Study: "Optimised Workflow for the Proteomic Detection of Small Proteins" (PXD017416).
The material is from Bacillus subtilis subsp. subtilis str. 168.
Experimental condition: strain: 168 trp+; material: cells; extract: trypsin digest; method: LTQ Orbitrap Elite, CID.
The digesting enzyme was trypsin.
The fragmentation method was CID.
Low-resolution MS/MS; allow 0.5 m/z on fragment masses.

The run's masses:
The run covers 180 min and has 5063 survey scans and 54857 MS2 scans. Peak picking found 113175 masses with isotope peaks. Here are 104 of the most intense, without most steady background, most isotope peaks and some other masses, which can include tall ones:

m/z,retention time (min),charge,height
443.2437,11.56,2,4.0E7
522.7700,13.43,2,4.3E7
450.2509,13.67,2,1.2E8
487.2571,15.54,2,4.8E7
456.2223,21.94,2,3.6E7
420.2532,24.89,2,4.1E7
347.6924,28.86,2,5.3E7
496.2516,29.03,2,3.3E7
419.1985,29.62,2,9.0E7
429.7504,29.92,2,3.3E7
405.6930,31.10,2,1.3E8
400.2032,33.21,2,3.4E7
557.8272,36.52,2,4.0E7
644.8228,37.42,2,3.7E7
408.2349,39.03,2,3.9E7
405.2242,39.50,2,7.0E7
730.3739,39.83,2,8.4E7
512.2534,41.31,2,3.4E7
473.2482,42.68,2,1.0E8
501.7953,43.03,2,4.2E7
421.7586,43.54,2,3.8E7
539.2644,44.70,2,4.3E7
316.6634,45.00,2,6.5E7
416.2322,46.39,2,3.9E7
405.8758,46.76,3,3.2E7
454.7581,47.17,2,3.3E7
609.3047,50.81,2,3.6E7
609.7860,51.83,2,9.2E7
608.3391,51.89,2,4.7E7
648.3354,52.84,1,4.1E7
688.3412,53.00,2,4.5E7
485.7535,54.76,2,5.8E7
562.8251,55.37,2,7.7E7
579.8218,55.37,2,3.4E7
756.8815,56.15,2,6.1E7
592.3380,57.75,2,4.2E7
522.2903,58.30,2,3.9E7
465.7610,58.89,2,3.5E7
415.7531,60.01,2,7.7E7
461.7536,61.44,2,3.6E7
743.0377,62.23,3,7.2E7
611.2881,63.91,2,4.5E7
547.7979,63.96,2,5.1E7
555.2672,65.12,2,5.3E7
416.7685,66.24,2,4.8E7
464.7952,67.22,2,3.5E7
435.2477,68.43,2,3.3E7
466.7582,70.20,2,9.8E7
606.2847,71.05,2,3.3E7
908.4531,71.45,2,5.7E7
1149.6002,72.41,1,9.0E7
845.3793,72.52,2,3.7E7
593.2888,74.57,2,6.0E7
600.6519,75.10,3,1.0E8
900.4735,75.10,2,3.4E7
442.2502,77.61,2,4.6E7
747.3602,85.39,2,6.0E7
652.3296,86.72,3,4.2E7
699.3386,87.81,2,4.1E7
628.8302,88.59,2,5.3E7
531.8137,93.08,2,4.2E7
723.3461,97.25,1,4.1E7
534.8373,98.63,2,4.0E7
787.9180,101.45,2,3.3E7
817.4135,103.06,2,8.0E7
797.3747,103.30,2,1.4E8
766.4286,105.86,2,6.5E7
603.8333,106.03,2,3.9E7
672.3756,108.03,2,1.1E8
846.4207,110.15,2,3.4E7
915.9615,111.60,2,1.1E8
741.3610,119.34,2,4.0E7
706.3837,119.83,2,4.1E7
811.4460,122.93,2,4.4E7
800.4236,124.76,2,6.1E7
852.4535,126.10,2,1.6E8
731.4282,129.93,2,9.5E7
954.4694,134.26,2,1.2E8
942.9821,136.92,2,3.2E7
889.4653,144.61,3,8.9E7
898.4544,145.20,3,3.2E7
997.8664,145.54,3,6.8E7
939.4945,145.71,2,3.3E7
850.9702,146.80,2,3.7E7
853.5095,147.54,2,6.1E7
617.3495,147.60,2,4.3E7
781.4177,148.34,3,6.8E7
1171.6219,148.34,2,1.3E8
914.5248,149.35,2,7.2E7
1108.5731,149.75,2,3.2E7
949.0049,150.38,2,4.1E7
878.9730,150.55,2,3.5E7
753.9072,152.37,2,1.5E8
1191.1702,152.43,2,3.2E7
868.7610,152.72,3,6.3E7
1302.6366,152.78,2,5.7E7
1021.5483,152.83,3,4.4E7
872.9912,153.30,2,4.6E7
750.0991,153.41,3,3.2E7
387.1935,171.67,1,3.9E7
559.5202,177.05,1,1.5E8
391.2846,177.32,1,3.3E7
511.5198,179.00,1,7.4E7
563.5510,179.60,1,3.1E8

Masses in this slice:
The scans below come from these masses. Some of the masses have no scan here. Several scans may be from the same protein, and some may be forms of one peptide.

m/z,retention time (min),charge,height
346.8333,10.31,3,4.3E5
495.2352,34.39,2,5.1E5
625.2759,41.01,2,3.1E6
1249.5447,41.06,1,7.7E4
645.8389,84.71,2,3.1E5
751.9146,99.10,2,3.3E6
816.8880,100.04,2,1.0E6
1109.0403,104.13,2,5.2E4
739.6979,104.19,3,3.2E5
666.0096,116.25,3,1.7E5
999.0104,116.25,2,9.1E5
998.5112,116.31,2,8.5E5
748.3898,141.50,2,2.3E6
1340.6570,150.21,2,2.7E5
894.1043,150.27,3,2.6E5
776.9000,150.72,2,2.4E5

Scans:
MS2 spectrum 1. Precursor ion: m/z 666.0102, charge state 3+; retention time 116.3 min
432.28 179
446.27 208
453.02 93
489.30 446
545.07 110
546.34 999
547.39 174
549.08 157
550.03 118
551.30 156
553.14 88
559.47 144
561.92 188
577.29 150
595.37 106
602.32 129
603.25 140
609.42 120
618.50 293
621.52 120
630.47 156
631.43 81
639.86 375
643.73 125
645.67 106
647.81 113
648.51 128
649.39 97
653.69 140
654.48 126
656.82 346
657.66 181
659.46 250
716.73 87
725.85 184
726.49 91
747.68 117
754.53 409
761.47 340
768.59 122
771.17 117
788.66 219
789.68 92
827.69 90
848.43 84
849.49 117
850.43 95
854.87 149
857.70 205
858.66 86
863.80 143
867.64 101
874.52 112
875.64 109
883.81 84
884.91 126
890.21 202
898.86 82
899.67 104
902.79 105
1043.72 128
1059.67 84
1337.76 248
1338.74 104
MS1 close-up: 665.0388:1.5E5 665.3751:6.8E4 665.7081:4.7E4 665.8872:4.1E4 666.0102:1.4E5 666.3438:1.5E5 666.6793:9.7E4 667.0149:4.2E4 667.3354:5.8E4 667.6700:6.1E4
Match: AQAYDLVLNGYELGGGSIR
P(correct): 0.99
Source protein: Aspartate--tRNA(Asp/Asn) ligase (aspS, O32038)
Fragment matches:
432.28 179 y4
446.27 208 unassigned
453.02 93 unassigned
489.30 446 y5
545.07 110 unassigned
546.34 999 y6
547.39 174 y6 M+1
549.08 157 unassigned
550.03 118 unassigned
551.30 156 unassigned
553.14 88 unassigned
559.47 144 unassigned
561.92 188 y11 2+
577.29 150 unassigned
595.37 106 unassigned
602.32 129 unassigned
603.25 140 unassigned
609.42 120 unassigned
618.50 293 y12 2+
621.52 120 unassigned
630.47 156 unassigned
631.43 81 unassigned
639.86 375 unassigned
643.73 125 unassigned
645.67 106 unassigned
647.81 113 unassigned
648.51 128 unassigned
649.39 97 unassigned
653.69 140 unassigned
654.48 126 unassigned
656.82 346 unassigned
657.66 181 unassigned
659.46 250 y7
716.73 87 unassigned
725.85 184 b13 2+
726.49 91 unassigned
747.68 117 unassigned
754.53 409 b14 2+
761.47 340 b7
768.59 122 unassigned
771.17 117 unassigned
788.66 219 unassigned
789.68 92 unassigned
827.69 90 unassigned
848.43 84 unassigned
849.49 117 unassigned
850.43 95 unassigned
854.87 149 unassigned
857.70 205 unassigned
858.66 86 unassigned
863.80 143 y16 2+
867.64 101 unassigned
874.52 112 b8
875.64 109 unassigned
883.81 84 unassigned
884.91 126 unassigned
890.21 202 unassigned
898.86 82 unassigned
899.67 104 unassigned
902.79 105 unassigned
1043.72 128 unassigned
1059.67 84 unassigned
1337.76 248 b12
1338.74 104 b12 M+1

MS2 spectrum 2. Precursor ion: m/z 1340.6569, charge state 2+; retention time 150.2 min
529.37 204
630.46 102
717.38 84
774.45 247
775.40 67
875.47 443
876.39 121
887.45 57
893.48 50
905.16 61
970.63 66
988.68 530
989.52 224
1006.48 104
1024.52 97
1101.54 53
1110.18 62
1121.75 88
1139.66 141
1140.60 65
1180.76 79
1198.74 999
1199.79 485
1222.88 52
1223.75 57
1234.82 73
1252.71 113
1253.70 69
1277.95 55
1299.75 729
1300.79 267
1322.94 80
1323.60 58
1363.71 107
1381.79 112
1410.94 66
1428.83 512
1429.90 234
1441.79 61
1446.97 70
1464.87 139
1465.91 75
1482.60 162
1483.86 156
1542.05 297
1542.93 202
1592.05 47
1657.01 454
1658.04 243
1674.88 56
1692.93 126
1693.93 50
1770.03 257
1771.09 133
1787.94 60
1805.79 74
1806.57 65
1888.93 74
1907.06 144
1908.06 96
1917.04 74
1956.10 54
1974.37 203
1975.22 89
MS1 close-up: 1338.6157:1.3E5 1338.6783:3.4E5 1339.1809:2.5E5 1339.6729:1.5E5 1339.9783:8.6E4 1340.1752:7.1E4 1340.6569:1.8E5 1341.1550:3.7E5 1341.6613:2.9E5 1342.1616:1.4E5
Match: SFLDEN[+0.9840]GFLDIETPILTGSTPEGAR
P(correct): 0.85
Source protein: Aspartate--tRNA(Asp/Asn) ligase (aspS, O32038)
Fragment matches:
529.37 204 y5
630.46 102 y6
717.38 84 y7
774.45 247 y8
775.40 67 y8 M+1
875.47 443 y9
876.39 121 y9 M+1
887.45 57 unassigned
893.48 50 b8-H2O
905.16 61 unassigned
970.63 66 y10-H2O
988.68 530 y10
989.52 224 y10 M+1
1006.48 104 b9-H2O
1024.52 97 b9
1101.54 53 y11
1110.18 62 unassigned
1121.75 88 unassigned
1139.66 141 b10
1140.60 65 b10 M+1
1180.76 79 y12-H2O
1198.74 999 y12
1199.79 485 y12 M+1
1222.88 52 unassigned
1223.75 57 y23 2+
1234.82 73 unassigned
1252.71 113 b11
1253.70 69 b11 M+1
1277.95 55 unassigned
1299.75 729 y13
1300.79 267 y13 M+1
1322.94 80 unassigned
1323.60 58 unassigned
1363.71 107 b12-H2O
1381.79 112 b12
1410.94 66 y14-H2O
1428.83 512 y14
1429.90 234 y14 M+1
1441.79 61 unassigned
1446.97 70 unassigned
1464.87 139 b13-H2O
1465.91 75 b13-H2O M+1
1482.60 162 unassigned
1483.86 156 unassigned
1542.05 297 y15
1542.93 202 y15 M+1
1592.05 47 unassigned
1657.01 454 y16
1658.04 243 y16 M+1
1674.88 56 b15-H2O
1692.93 126 b15
1693.93 50 b15 M+1
1770.03 257 y17
1771.09 133 y17 M+1
1787.94 60 b16-H2O
1805.79 74 unassigned
1806.57 65 unassigned
1888.93 74 b17-H2O
1907.06 144 b17
1908.06 96 b17 M+1
1917.04 74 y18
1956.10 54 y19-H2O
1974.37 203 unassigned
1975.22 89 unassigned

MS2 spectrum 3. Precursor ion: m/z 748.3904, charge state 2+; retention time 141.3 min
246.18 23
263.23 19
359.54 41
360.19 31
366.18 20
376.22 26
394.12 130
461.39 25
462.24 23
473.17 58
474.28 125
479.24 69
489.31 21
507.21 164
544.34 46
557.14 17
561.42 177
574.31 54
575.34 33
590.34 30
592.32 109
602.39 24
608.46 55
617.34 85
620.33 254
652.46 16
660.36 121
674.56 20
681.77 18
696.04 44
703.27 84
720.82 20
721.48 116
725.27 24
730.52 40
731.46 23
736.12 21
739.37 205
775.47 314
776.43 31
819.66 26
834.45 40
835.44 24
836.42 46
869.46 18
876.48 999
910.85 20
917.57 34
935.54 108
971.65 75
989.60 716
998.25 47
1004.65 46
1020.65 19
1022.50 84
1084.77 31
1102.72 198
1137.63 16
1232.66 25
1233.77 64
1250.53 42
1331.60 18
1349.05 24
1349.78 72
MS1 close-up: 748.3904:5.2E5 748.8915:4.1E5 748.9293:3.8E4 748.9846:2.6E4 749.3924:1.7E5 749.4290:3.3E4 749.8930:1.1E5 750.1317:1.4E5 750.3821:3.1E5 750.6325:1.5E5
Match: FDMLLTDVSDIVK
P(correct): 0.99
Source protein: Aspartate--tRNA(Asp/Asn) ligase (aspS, O32038)
Fragment matches:
246.18 23 y2
263.23 19 b2
359.54 41 unassigned
360.19 31 unassigned
366.18 20 a3
376.22 26 b3-H2O
394.12 130 b3
461.39 25 unassigned
462.24 23 unassigned
473.17 58 unassigned
474.28 125 y4
479.24 69 a4
489.31 21 b4-H2O
507.21 164 b4
544.34 46 y5-NH3
557.14 17 unassigned
561.42 177 y5
574.31 54 unassigned
575.34 33 unassigned
590.34 30 unassigned
592.32 109 a5
602.39 24 b5-H2O
608.46 55 unassigned
617.34 85 y11 2+
620.33 254 b5
652.46 16 unassigned
660.36 121 y6
674.56 20 unassigned
681.77 18 unassigned
696.04 44 unassigned
703.27 84 b6-H2O
720.82 20 unassigned
721.48 116 b6
725.27 24 unassigned
730.52 40 unassigned
731.46 23 unassigned
736.12 21 unassigned
739.37 205 parent-H2O 2+
775.47 314 y7
776.43 31 y7 M+1
819.66 26 unassigned
834.45 40 unassigned
835.44 24 unassigned
836.42 46 b7
869.46 18 unassigned
876.48 999 y8
910.85 20 unassigned
917.57 34 b8-H2O
935.54 108 b8
971.65 75 y9-H2O
989.60 716 y9
998.25 47 unassigned
1004.65 46 b9-H2O
1020.65 19 unassigned
1022.50 84 b9
1084.77 31 y10-H2O
1102.72 198 y10
1137.63 16 b10
1232.66 25 b11-H2O
1233.77 64 y11
1250.53 42 b11
1331.60 18 unassigned
1349.05 24 unassigned
1349.78 72 b12

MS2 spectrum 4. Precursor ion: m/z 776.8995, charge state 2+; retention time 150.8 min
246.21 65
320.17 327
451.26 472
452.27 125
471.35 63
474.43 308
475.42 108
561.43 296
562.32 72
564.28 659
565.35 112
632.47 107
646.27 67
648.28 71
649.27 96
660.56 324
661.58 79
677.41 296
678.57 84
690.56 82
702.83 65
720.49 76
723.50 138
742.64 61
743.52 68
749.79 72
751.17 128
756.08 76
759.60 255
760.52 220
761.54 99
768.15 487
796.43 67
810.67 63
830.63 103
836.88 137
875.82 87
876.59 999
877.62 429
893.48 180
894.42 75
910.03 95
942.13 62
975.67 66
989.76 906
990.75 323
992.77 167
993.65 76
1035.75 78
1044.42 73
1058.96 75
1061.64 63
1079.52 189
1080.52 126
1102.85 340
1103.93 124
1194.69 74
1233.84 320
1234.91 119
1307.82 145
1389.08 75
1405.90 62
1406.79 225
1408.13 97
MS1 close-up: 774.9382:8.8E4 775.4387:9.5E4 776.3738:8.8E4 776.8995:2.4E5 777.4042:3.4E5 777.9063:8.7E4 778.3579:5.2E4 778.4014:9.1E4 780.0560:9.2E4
Against scan 3, the neutral mass is about 57.02 Da heavier. Shared peaks include that scan's y2, y4, y5, y6, y8, y9, y10 and y11. Moved by the same mass: that scan's b2 to 320.17, b3 to 451.26, b4 to 564.28, b5 to 677.41, b7 to 893.48.
Match: [+57.0215]-FDMLLTDVSDIVK
P(correct): 0.75
Source protein: Aspartate--tRNA(Asp/Asn) ligase (aspS, O32038), if the peptide is right
Fragment matches:
246.21 65 y2
320.17 327 b2
451.26 472 b3
452.27 125 b3 M+1
471.35 63 unassigned
474.43 308 y4
475.42 108 y4 M+1
561.43 296 y5
562.32 72 y5 M+1
564.28 659 b4
565.35 112 b4 M+1
632.47 107 unassigned
646.27 67 unassigned
648.28 71 unassigned
649.27 96 a5
660.56 324 y6
661.58 79 y6 M+1
677.41 296 b5
678.57 84 b5 M+1
690.56 82 unassigned
702.83 65 unassigned
720.49 76 unassigned
723.50 138 unassigned
742.64 61 unassigned
743.52 68 unassigned
749.79 72 unassigned
751.17 128 unassigned
756.08 76 unassigned
759.60 255 unassigned
760.52 220 unassigned
761.54 99 unassigned
768.15 487 parent-H2O 2+
796.43 67 unassigned
810.67 63 unassigned
830.63 103 unassigned
836.88 137 unassigned
875.82 87 unassigned
876.59 999 y8
877.62 429 y8 M+1
893.48 180 b7
894.42 75 b7 M+1
910.03 95 unassigned
942.13 62 unassigned
975.67 66 unassigned
989.76 906 y9
990.75 323 y9 M+1
992.77 167 b8
993.65 76 b8 M+1
1035.75 78 unassigned
1044.42 73 unassigned
1058.96 75 unassigned
1061.64 63 b9-H2O
1079.52 189 b9
1080.52 126 b9 M+1
1102.85 340 y10
1103.93 124 y10 M+1
1194.69 74 b10
1233.84 320 y11
1234.91 119 y11 M+1
1307.82 145 b11
1389.08 75 unassigned
1405.90 62 unassigned
1406.79 225 b12
1408.13 97 unassigned

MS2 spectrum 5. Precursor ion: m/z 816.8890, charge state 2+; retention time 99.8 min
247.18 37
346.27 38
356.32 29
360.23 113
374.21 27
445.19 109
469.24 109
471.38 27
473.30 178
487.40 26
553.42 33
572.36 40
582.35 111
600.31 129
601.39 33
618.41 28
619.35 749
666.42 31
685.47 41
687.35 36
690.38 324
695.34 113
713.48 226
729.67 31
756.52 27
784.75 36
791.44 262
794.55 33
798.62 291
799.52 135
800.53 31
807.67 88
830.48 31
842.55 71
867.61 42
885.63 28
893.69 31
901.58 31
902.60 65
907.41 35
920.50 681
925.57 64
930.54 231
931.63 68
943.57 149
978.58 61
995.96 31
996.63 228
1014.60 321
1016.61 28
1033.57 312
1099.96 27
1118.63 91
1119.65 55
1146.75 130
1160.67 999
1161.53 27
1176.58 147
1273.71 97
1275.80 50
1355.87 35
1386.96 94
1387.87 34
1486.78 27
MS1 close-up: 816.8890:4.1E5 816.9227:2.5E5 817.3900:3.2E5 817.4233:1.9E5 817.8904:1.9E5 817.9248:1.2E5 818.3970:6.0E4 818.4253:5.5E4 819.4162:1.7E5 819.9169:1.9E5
Match: EDLELIETAPEDMK
P(correct): 0.99
Source protein: Aspartate--tRNA(Asp/Asn) ligase (aspS, O32038)
Fragment matches:
247.18 37 unassigned
346.27 38 unassigned
356.32 29 unassigned
360.23 113 unassigned
374.21 27 unassigned
445.19 109 unassigned
469.24 109 b4-H2O
471.38 27 unassigned
473.30 178 unassigned
487.40 26 b4
553.42 33 unassigned
572.36 40 a5
582.35 111 b5-H2O
600.31 129 b5
601.39 33 unassigned
618.41 28 unassigned
619.35 749 y5
666.42 31 unassigned
685.47 41 a6
687.35 36 unassigned
690.38 324 y6
695.34 113 b6-H2O or y12 2+
713.48 226 b6
729.67 31 unassigned
756.52 27 unassigned
784.75 36 unassigned
791.44 262 y7
794.55 33 unassigned
798.62 291 unassigned
799.52 135 unassigned
800.53 31 unassigned
807.67 88 unassigned
830.48 31 unassigned
842.55 71 b7
867.61 42 unassigned
885.63 28 unassigned
893.69 31 unassigned
901.58 31 unassigned
902.60 65 y8-H2O
907.41 35 unassigned
920.50 681 y8
925.57 64 b8-H2O
930.54 231 unassigned
931.63 68 unassigned
943.57 149 b8
978.58 61 unassigned
995.96 31 unassigned
996.63 228 b9-H2O
1014.60 321 b9
1016.61 28 y9-NH3
1033.57 312 y9
1099.96 27 unassigned
1118.63 91 unassigned
1119.65 55 unassigned
1146.75 130 y10
1160.67 999 unassigned
1161.53 27 unassigned
1176.58 147 unassigned
1273.71 97 unassigned
1275.80 50 y11
1355.87 35 unassigned
1386.96 94 unassigned
1387.87 34 unassigned
1486.78 27 unassigned

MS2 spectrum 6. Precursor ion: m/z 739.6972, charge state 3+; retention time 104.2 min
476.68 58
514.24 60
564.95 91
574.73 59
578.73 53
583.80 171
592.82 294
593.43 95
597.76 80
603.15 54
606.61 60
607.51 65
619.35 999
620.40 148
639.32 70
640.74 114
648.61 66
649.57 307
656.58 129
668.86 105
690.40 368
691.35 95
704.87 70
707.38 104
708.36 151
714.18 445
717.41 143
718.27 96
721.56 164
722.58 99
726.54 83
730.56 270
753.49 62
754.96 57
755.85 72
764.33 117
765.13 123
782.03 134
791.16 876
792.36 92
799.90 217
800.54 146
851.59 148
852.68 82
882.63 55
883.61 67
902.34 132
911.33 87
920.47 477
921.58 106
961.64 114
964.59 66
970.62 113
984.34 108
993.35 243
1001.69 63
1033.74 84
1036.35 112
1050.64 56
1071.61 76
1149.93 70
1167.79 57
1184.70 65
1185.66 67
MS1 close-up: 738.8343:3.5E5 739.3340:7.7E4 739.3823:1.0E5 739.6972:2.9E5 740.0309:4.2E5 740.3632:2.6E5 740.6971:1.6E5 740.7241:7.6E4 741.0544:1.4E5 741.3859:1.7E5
Compared with scan 5, this peptide measures about 584.31 Da heavier. Recurring here: scan 5's y5, y6 and y8. Moved by the same mass: that scan's b4 to 1071.61 (b9 here), b5 to 1184.70 (b10 here).
Match: TMPVREDLELIETAPEDMK
P(correct): 0.99
Source protein: Aspartate--tRNA(Asp/Asn) ligase (aspS, O32038)
Fragment matches:
476.68 58 unassigned
514.24 60 unassigned
564.95 91 y10-H2O 2+
574.73 59 unassigned
578.73 53 unassigned
583.80 171 unassigned
592.82 294 b10 2+
593.43 95 unassigned
597.76 80 unassigned
603.15 54 unassigned
606.61 60 unassigned
607.51 65 unassigned
619.35 999 y5
620.40 148 y5 M+1
639.32 70 unassigned
640.74 114 unassigned
648.61 66 unassigned
649.57 307 b11 2+
656.58 129 unassigned
668.86 105 unassigned
690.40 368 y6
691.35 95 y6 M+1
704.87 70 unassigned
707.38 104 unassigned
708.36 151 unassigned
714.18 445 b12 2+
717.41 143 unassigned
718.27 96 unassigned
721.56 164 unassigned
722.58 99 unassigned
726.54 83 unassigned
730.56 270 unassigned
753.49 62 unassigned
754.96 57 unassigned
755.85 72 unassigned
764.33 117 b13 2+
765.13 123 unassigned
782.03 134 unassigned
791.16 876 b14-H2O 2+
792.36 92 unassigned
799.90 217 b14 2+
800.54 146 unassigned
851.59 148 unassigned
852.68 82 unassigned
882.63 55 unassigned
883.61 67 unassigned
902.34 132 unassigned
911.33 87 unassigned
920.47 477 y8
921.58 106 y8 M+1
961.64 114 b17-H2O 2+
964.59 66 unassigned
970.62 113 b17 2+
984.34 108 unassigned
993.35 243 y17 2+
1001.69 63 unassigned
1033.74 84 unassigned
1036.35 112 b18 2+
1050.64 56 unassigned
1071.61 76 b9
1149.93 70 unassigned
1167.79 57 unassigned
1184.70 65 b10
1185.66 67 unassigned

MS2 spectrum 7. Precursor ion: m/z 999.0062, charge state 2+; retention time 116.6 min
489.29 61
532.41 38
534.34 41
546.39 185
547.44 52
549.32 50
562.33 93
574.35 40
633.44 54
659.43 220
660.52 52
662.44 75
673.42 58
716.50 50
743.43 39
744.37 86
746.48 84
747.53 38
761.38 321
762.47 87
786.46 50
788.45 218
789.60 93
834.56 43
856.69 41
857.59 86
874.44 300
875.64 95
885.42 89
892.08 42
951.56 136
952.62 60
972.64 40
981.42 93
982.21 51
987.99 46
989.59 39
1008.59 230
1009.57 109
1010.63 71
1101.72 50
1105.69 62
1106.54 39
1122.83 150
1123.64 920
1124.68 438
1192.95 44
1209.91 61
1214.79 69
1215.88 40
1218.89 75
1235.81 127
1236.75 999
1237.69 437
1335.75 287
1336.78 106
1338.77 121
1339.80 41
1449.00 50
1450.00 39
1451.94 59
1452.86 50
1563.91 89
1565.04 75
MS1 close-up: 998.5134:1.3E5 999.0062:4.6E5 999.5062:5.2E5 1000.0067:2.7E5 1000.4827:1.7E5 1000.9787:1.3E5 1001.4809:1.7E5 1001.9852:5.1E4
Relative to scan 1, this peptide measures about 0.99 Da heavier. Recurring here: scan 1's b7, b8, y5, y6, y7 and y11 2+.
Match: AQAYDLVLN[+0.9840]GYELGGGSIR
P(correct): 0.99
Source protein: Aspartate--tRNA(Asp/Asn) ligase (aspS, O32038)
Fragment matches:
489.29 61 y5
532.41 38 b5-NH3
534.34 41 unassigned
546.39 185 y6
547.44 52 y6 M+1
549.32 50 b5
562.33 93 y11 2+
574.35 40 unassigned
633.44 54 unassigned
659.43 220 y7
660.52 52 y7 M+1
662.44 75 b6
673.42 58 unassigned
716.50 50 unassigned
743.43 39 b7-H2O
744.37 86 b7-NH3
746.48 84 unassigned
747.53 38 unassigned
761.38 321 b7
762.47 87 b7 M+1
786.46 50 unassigned
788.45 218 y8
789.60 93 y8 M+1
834.56 43 unassigned
856.69 41 unassigned
857.59 86 b8-NH3
874.44 300 b8
875.64 95 b8 M+1
885.42 89 unassigned
892.08 42 unassigned
951.56 136 y9
952.62 60 y9 M+1
972.64 40 b9-NH3
981.42 93 unassigned
982.21 51 unassigned
987.99 46 unassigned
989.59 39 b9
1008.59 230 y10
1009.57 109 y10 M+1
1010.63 71 unassigned
1101.72 50 unassigned
1105.69 62 y11-H2O
1106.54 39 unassigned
1122.83 150 unassigned
1123.64 920 y11
1124.68 438 y11 M+1
1192.95 44 unassigned
1209.91 61 unassigned
1214.79 69 unassigned
1215.88 40 unassigned
1218.89 75 unassigned
1235.81 127 unassigned
1236.75 999 y12
1237.69 437 y12 M+1
1335.75 287 y13
1336.78 106 y13 M+1
1338.77 121 b12
1339.80 41 b12 M+1
1449.00 50 unassigned
1450.00 39 unassigned
1451.94 59 unassigned
1452.86 50 unassigned
1563.91 89 y15
1565.04 75 y15 M+1

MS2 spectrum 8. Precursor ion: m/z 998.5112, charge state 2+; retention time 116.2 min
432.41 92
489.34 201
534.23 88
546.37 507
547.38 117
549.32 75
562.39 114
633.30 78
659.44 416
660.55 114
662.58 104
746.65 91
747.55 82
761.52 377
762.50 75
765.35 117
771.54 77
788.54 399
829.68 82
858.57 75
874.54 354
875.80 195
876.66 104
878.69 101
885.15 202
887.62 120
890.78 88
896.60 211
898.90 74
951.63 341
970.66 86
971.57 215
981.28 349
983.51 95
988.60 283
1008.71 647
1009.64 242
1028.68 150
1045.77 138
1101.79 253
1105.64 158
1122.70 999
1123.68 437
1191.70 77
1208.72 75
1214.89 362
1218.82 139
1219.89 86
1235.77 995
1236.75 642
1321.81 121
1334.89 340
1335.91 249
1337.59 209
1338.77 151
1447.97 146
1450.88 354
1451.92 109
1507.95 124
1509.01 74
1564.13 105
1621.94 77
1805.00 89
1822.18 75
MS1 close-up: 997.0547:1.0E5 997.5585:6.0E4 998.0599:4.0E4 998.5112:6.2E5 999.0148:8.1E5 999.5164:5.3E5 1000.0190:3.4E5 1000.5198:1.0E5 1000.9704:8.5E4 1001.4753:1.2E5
Same neutral mass as scan 1, in a different charge state and at about the same time. The peaks in common include that scan's b7, b8, y4, y5, y6 and y7.
Match: AQAYDLVLNGYELGGGSIR
P(correct): 0.99
Source protein: Aspartate--tRNA(Asp/Asn) ligase (aspS, O32038)
Fragment matches:
432.41 92 y4
489.34 201 y5
534.23 88 unassigned
546.37 507 y6
547.38 117 y6 M+1
549.32 75 b5
562.39 114 unassigned
633.30 78 unassigned
659.44 416 y7
660.55 114 y7 M+1
662.58 104 b6
746.65 91 unassigned
747.55 82 unassigned
761.52 377 b7
762.50 75 b7 M+1
765.35 117 unassigned
771.54 77 y8-NH3
788.54 399 y8
829.68 82 unassigned
858.57 75 unassigned
874.54 354 b8
875.80 195 unassigned
876.66 104 unassigned
878.69 101 unassigned
885.15 202 unassigned
887.62 120 unassigned
890.78 88 unassigned
896.60 211 unassigned
898.90 74 y17 2+
951.63 341 y9
970.66 86 b9-H2O
971.57 215 b9-NH3
981.28 349 unassigned
983.51 95 unassigned
988.60 283 b9
1008.71 647 y10
1009.64 242 y10 M+1
1028.68 150 b10-NH3
1045.77 138 b10
1101.79 253 unassigned
1105.64 158 y11-NH3
1122.70 999 y11
1123.68 437 y11 M+1
1191.70 77 b11-NH3
1208.72 75 b11
1214.89 362 unassigned
1218.82 139 y12-NH3
1219.89 86 y12-NH3 M+1
1235.77 995 y12
1236.75 642 y12 M+1
1321.81 121 unassigned
1334.89 340 y13
1335.91 249 y13 M+1
1337.59 209 unassigned
1338.77 151 unassigned
1447.97 146 y14
1450.88 354 b13
1451.92 109 b13 M+1
1507.95 124 b14
1509.01 74 b14 M+1
1564.13 105 unassigned
1621.94 77 b16
1805.00 89 b18-NH3
1822.18 75 b18

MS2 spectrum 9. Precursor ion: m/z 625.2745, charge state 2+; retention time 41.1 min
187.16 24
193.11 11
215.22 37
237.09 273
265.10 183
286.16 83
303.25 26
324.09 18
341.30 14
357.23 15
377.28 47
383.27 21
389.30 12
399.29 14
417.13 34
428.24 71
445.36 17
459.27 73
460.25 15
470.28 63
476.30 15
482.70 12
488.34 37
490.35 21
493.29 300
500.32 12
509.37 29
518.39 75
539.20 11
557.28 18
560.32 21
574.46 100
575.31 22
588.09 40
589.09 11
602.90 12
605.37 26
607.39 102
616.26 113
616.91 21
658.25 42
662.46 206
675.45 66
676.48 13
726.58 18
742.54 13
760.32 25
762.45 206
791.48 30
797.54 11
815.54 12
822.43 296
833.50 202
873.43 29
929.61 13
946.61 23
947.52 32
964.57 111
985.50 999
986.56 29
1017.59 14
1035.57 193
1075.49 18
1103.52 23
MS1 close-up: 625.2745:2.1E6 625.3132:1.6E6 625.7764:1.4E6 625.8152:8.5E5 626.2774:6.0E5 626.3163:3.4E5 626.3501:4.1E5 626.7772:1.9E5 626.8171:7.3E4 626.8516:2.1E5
Match: TYYC[+57.0215]GDITEK
P(correct): 0.99
Source protein: Aspartate--tRNA(Asp/Asn) ligase (aspS, O32038)
Fragment matches:
187.16 24 unassigned
193.11 11 unassigned
215.22 37 unassigned
237.09 273 a2
265.10 183 b2
286.16 83 unassigned
303.25 26 y5 2+
324.09 18 unassigned
341.30 14 unassigned
357.23 15 unassigned
377.28 47 y3
383.27 21 unassigned
389.30 12 unassigned
399.29 14 unassigned
417.13 34 unassigned
428.24 71 b3
445.36 17 unassigned
459.27 73 unassigned
460.25 15 unassigned
470.28 63 unassigned
476.30 15 unassigned
482.70 12 unassigned
488.34 37 unassigned
490.35 21 y4
493.29 300 y8 2+
500.32 12 unassigned
509.37 29 unassigned
518.39 75 unassigned
539.20 11 unassigned
557.28 18 unassigned
560.32 21 a4
574.46 100 unassigned
575.31 22 unassigned
588.09 40 unassigned
589.09 11 unassigned
602.90 12 unassigned
605.37 26 y5
607.39 102 unassigned
616.26 113 parent-H2O 2+
616.91 21 unassigned
658.25 42 unassigned
662.46 206 y6
675.45 66 unassigned
676.48 13 unassigned
726.58 18 unassigned
742.54 13 unassigned
760.32 25 b6
762.45 206 unassigned
791.48 30 unassigned
797.54 11 unassigned
815.54 12 unassigned
822.43 296 y7
833.50 202 unassigned
873.43 29 b7
929.61 13 unassigned
946.61 23 unassigned
947.52 32 unassigned
964.57 111 unassigned
985.50 999 y8
986.56 29 y8 M+1
1017.59 14 unassigned
1035.57 193 unassigned
1075.49 18 unassigned
1103.52 23 b9

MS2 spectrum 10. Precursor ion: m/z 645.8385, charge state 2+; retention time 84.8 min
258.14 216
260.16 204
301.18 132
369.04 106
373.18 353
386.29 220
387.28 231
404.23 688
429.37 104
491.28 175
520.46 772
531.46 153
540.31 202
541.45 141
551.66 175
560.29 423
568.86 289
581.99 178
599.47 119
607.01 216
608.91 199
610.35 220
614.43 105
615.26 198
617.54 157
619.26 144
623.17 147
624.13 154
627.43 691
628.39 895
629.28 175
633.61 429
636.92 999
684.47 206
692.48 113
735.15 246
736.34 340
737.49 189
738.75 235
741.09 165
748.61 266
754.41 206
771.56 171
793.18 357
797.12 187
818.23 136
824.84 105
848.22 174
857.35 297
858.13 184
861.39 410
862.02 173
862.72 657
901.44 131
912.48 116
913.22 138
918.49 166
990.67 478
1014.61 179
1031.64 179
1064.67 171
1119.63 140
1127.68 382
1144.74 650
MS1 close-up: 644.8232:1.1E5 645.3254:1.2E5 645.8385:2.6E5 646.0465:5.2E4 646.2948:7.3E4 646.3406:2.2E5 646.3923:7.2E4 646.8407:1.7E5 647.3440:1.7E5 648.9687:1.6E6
Match: GNEQNDIFLIK
P(correct): 0.99
Source protein: Uncharacterized protein YoaF (yoaF, O31829)
Fragment matches:
258.14 216 unassigned
260.16 204 unassigned
301.18 132 b3
369.04 106 unassigned
373.18 353 unassigned
386.29 220 unassigned
387.28 231 unassigned
404.23 688 unassigned
429.37 104 b4
491.28 175 unassigned
520.46 772 y4
531.46 153 unassigned
540.31 202 unassigned
541.45 141 unassigned
551.66 175 unassigned
560.29 423 unassigned
568.86 289 unassigned
581.99 178 unassigned
599.47 119 unassigned
607.01 216 unassigned
608.91 199 unassigned
610.35 220 unassigned
614.43 105 unassigned
615.26 198 unassigned
617.54 157 y10 2+
619.26 144 unassigned
623.17 147 unassigned
624.13 154 unassigned
627.43 691 unassigned
628.39 895 unassigned
629.28 175 unassigned
633.61 429 y5
636.92 999 parent-H2O 2+
684.47 206 unassigned
692.48 113 unassigned
735.15 246 unassigned
736.34 340 unassigned
737.49 189 unassigned
738.75 235 unassigned
741.09 165 unassigned
748.61 266 y6
754.41 206 b7-NH3
771.56 171 b7
793.18 357 unassigned
797.12 187 unassigned
818.23 136 unassigned
824.84 105 unassigned
848.22 174 unassigned
857.35 297 unassigned
858.13 184 unassigned
861.39 410 unassigned
862.02 173 unassigned
862.72 657 y7
901.44 131 b8-NH3
912.48 116 unassigned
913.22 138 unassigned
918.49 166 b8
990.67 478 y8
1014.61 179 b9-NH3
1031.64 179 b9
1064.67 171 unassigned
1119.63 140 y9
1127.68 382 b10-NH3
1144.74 650 b10

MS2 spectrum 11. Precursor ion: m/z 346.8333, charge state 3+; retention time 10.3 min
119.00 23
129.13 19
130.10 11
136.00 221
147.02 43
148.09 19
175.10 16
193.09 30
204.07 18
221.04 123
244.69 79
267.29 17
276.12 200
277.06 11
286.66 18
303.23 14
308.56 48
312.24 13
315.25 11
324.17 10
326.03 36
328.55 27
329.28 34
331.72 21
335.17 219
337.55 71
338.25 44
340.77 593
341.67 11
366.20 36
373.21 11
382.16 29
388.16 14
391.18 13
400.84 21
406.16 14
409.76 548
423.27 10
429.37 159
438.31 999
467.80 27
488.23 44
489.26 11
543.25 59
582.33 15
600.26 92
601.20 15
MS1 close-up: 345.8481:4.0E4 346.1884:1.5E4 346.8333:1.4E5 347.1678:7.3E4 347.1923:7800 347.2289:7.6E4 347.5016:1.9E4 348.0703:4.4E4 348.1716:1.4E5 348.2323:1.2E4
Match: YGSDKPDTR
P(correct): 0.99
Source protein: Aspartate--tRNA(Asp/Asn) ligase (aspS, O32038)
Fragment matches:
119.00 23 unassigned
129.13 19 unassigned
130.10 11 unassigned
136.00 221 Y immonium
147.02 43 unassigned
148.09 19 unassigned
175.10 16 unassigned
193.09 30 a2
204.07 18 unassigned
221.04 123 b2
244.69 79 unassigned
267.29 17 unassigned
276.12 200 y2
277.06 11 unassigned
286.66 18 unassigned
303.23 14 unassigned
308.56 48 y5 2+
312.24 13 unassigned
315.25 11 unassigned
324.17 10 unassigned
326.03 36 unassigned
328.55 27 unassigned
329.28 34 unassigned
331.72 21 unassigned
335.17 219 unassigned
337.55 71 unassigned
338.25 44 unassigned
340.77 593 parent-H2O 3+
341.67 11 unassigned
366.20 36 y6 2+
373.21 11 unassigned
382.16 29 b7 2+
388.16 14 unassigned
391.18 13 unassigned
400.84 21 unassigned
406.16 14 unassigned
409.76 548 y7 2+
423.27 10 unassigned
429.37 159 y8-H2O 2+
438.31 999 y8 2+
467.80 27 unassigned
488.23 44 y4
489.26 11 y4 M+1
543.25 59 unassigned
582.33 15 unassigned
600.26 92 unassigned
601.20 15 unassigned

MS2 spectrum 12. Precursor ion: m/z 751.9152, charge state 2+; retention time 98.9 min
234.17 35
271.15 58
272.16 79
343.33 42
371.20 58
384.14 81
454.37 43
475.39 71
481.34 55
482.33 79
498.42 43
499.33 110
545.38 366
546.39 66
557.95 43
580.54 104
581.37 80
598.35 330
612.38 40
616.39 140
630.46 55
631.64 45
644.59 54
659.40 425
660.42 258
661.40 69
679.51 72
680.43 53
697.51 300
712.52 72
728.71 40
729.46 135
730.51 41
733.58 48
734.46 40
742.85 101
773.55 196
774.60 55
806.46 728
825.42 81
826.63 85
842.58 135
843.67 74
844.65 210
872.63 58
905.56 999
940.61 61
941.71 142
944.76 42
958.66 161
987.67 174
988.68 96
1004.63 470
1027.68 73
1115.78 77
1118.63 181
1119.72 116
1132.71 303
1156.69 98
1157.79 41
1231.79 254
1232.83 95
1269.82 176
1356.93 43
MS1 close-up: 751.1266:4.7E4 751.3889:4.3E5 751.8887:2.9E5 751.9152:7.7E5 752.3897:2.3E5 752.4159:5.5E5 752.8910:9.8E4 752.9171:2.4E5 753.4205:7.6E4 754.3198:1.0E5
Match: TGIVQVVFNPDVSK
P(correct): 0.99
Source protein: Aspartate--tRNA(Asp/Asn) ligase (aspS, O32038)
Fragment matches:
234.17 35 y2
271.15 58 unassigned
272.16 79 b3
343.33 42 a4
371.20 58 b4
384.14 81 unassigned
454.37 43 unassigned
475.39 71 unassigned
481.34 55 b5-H2O
482.33 79 b5-NH3
498.42 43 unassigned
499.33 110 b5
545.38 366 y5
546.39 66 y5 M+1
557.95 43 unassigned
580.54 104 b6-H2O
581.37 80 unassigned
598.35 330 b6
612.38 40 unassigned
616.39 140 y11 2+
630.46 55 unassigned
631.64 45 unassigned
644.59 54 unassigned
659.40 425 y6
660.42 258 unassigned
661.40 69 unassigned
679.51 72 b7-H2O
680.43 53 unassigned
697.51 300 b7
712.52 72 unassigned
728.71 40 unassigned
729.46 135 unassigned
730.51 41 unassigned
733.58 48 unassigned
734.46 40 unassigned
742.85 101 parent-H2O 2+
773.55 196 unassigned
774.60 55 unassigned
806.46 728 y7
825.42 81 unassigned
826.63 85 b8-H2O
842.58 135 unassigned
843.67 74 unassigned
844.65 210 b8
872.63 58 unassigned
905.56 999 y8
940.61 61 b9-H2O
941.71 142 unassigned
944.76 42 unassigned
958.66 161 b9
987.67 174 y9-NH3
988.68 96 y9-NH3 M+1
1004.63 470 y9
1027.68 73 a10
1115.78 77 unassigned
1118.63 181 unassigned
1119.72 116 unassigned
1132.71 303 y10
1156.69 98 unassigned
1157.79 41 unassigned
1231.79 254 y11
1232.83 95 y11 M+1
1269.82 176 b12
1356.93 43 b13

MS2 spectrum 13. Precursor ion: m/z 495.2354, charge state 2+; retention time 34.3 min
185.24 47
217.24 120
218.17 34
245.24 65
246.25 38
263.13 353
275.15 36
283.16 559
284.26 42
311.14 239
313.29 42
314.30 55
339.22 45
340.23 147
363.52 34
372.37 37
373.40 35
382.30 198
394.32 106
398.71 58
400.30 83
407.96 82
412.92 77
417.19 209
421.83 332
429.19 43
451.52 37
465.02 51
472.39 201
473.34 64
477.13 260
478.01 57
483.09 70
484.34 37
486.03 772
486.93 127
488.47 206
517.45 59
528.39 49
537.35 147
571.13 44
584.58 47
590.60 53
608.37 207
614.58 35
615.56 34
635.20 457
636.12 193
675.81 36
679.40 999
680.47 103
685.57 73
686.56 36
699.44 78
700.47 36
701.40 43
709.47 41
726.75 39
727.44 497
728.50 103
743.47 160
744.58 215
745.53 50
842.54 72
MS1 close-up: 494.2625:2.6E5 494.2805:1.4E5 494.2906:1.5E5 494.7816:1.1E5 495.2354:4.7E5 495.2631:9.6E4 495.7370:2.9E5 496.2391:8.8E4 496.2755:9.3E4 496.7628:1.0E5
Match: FYAAHHPF
P(correct): 0.99
Source protein: Aspartate--tRNA(Asp/Asn) ligase (aspS, O32038)
Fragment matches:
185.24 47 unassigned
217.24 120 unassigned
218.17 34 unassigned
245.24 65 y2-H2O
246.25 38 unassigned
263.13 353 y2
275.15 36 unassigned
283.16 559 a2
284.26 42 unassigned
311.14 239 b2
313.29 42 unassigned
314.30 55 unassigned
339.22 45 unassigned
340.23 147 y6 2+
363.52 34 unassigned
372.37 37 unassigned
373.40 35 unassigned
382.30 198 b3
394.32 106 unassigned
398.71 58 unassigned
400.30 83 y3
407.96 82 unassigned
412.92 77 unassigned
417.19 209 unassigned
421.83 332 y7 2+
429.19 43 unassigned
451.52 37 unassigned
465.02 51 unassigned
472.39 201 unassigned
473.34 64 unassigned
477.13 260 unassigned
478.01 57 unassigned
483.09 70 unassigned
484.34 37 unassigned
486.03 772 parent-H2O 2+
486.93 127 unassigned
488.47 206 unassigned
517.45 59 unassigned
528.39 49 unassigned
537.35 147 y4
571.13 44 unassigned
584.58 47 unassigned
590.60 53 unassigned
608.37 207 y5
614.58 35 unassigned
615.56 34 unassigned
635.20 457 unassigned
636.12 193 unassigned
675.81 36 unassigned
679.40 999 y6
680.47 103 y6 M+1
685.57 73 unassigned
686.56 36 unassigned
699.44 78 a6
700.47 36 unassigned
701.40 43 unassigned
709.47 41 b6-H2O
726.75 39 unassigned
727.44 497 b6
728.50 103 b6 M+1
743.47 160 unassigned
744.58 215 unassigned
745.53 50 unassigned
842.54 72 y7

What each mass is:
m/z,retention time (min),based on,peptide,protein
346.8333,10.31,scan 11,YGSDKPDTR,aspS
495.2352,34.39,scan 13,FYAAHHPF,aspS
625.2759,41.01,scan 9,TYYC[+57.0215]GDITEK,aspS
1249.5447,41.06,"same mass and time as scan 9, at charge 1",TYYC[+57.0215]GDITEK,aspS
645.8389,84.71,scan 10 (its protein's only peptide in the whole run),GNEQNDIFLIK,yoaF (rests on one peptide)
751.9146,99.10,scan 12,TGIVQVVFNPDVSK,aspS
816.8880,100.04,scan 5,EDLELIETAPEDMK,aspS
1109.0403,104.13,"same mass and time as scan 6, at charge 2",TMPVREDLELIETAPEDMK,aspS
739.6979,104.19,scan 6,TMPVREDLELIETAPEDMK,aspS
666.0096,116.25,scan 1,AQAYDLVLNGYELGGGSIR,aspS
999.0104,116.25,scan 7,AQAYDLVLN[+0.9840]GYELGGGSIR,aspS
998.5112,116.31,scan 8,AQAYDLVLNGYELGGGSIR,aspS
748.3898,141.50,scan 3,FDMLLTDVSDIVK,aspS
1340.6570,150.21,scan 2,SFLDEN[+0.9840]GFLDIETPILTGSTPEGAR,aspS
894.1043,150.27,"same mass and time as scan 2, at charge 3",SFLDEN[+0.9840]GFLDIETPILTGSTPEGAR,aspS
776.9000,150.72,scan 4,[+57.0215]-FDMLLTDVSDIVK (uncertain),"aspS, if the peptide is right"

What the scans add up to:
- Scans 1, 2, 3, 5, 6, 7, 8, 9, 11, 12 and 13: 9 peptides of Aspartate--tRNA(Asp/Asn) ligase (aspS, O32038). These scans cover residues 5-14, 44-57, 156-180, 286-307 and 447-492 of its 592 residues. Scan 4 may belong here too.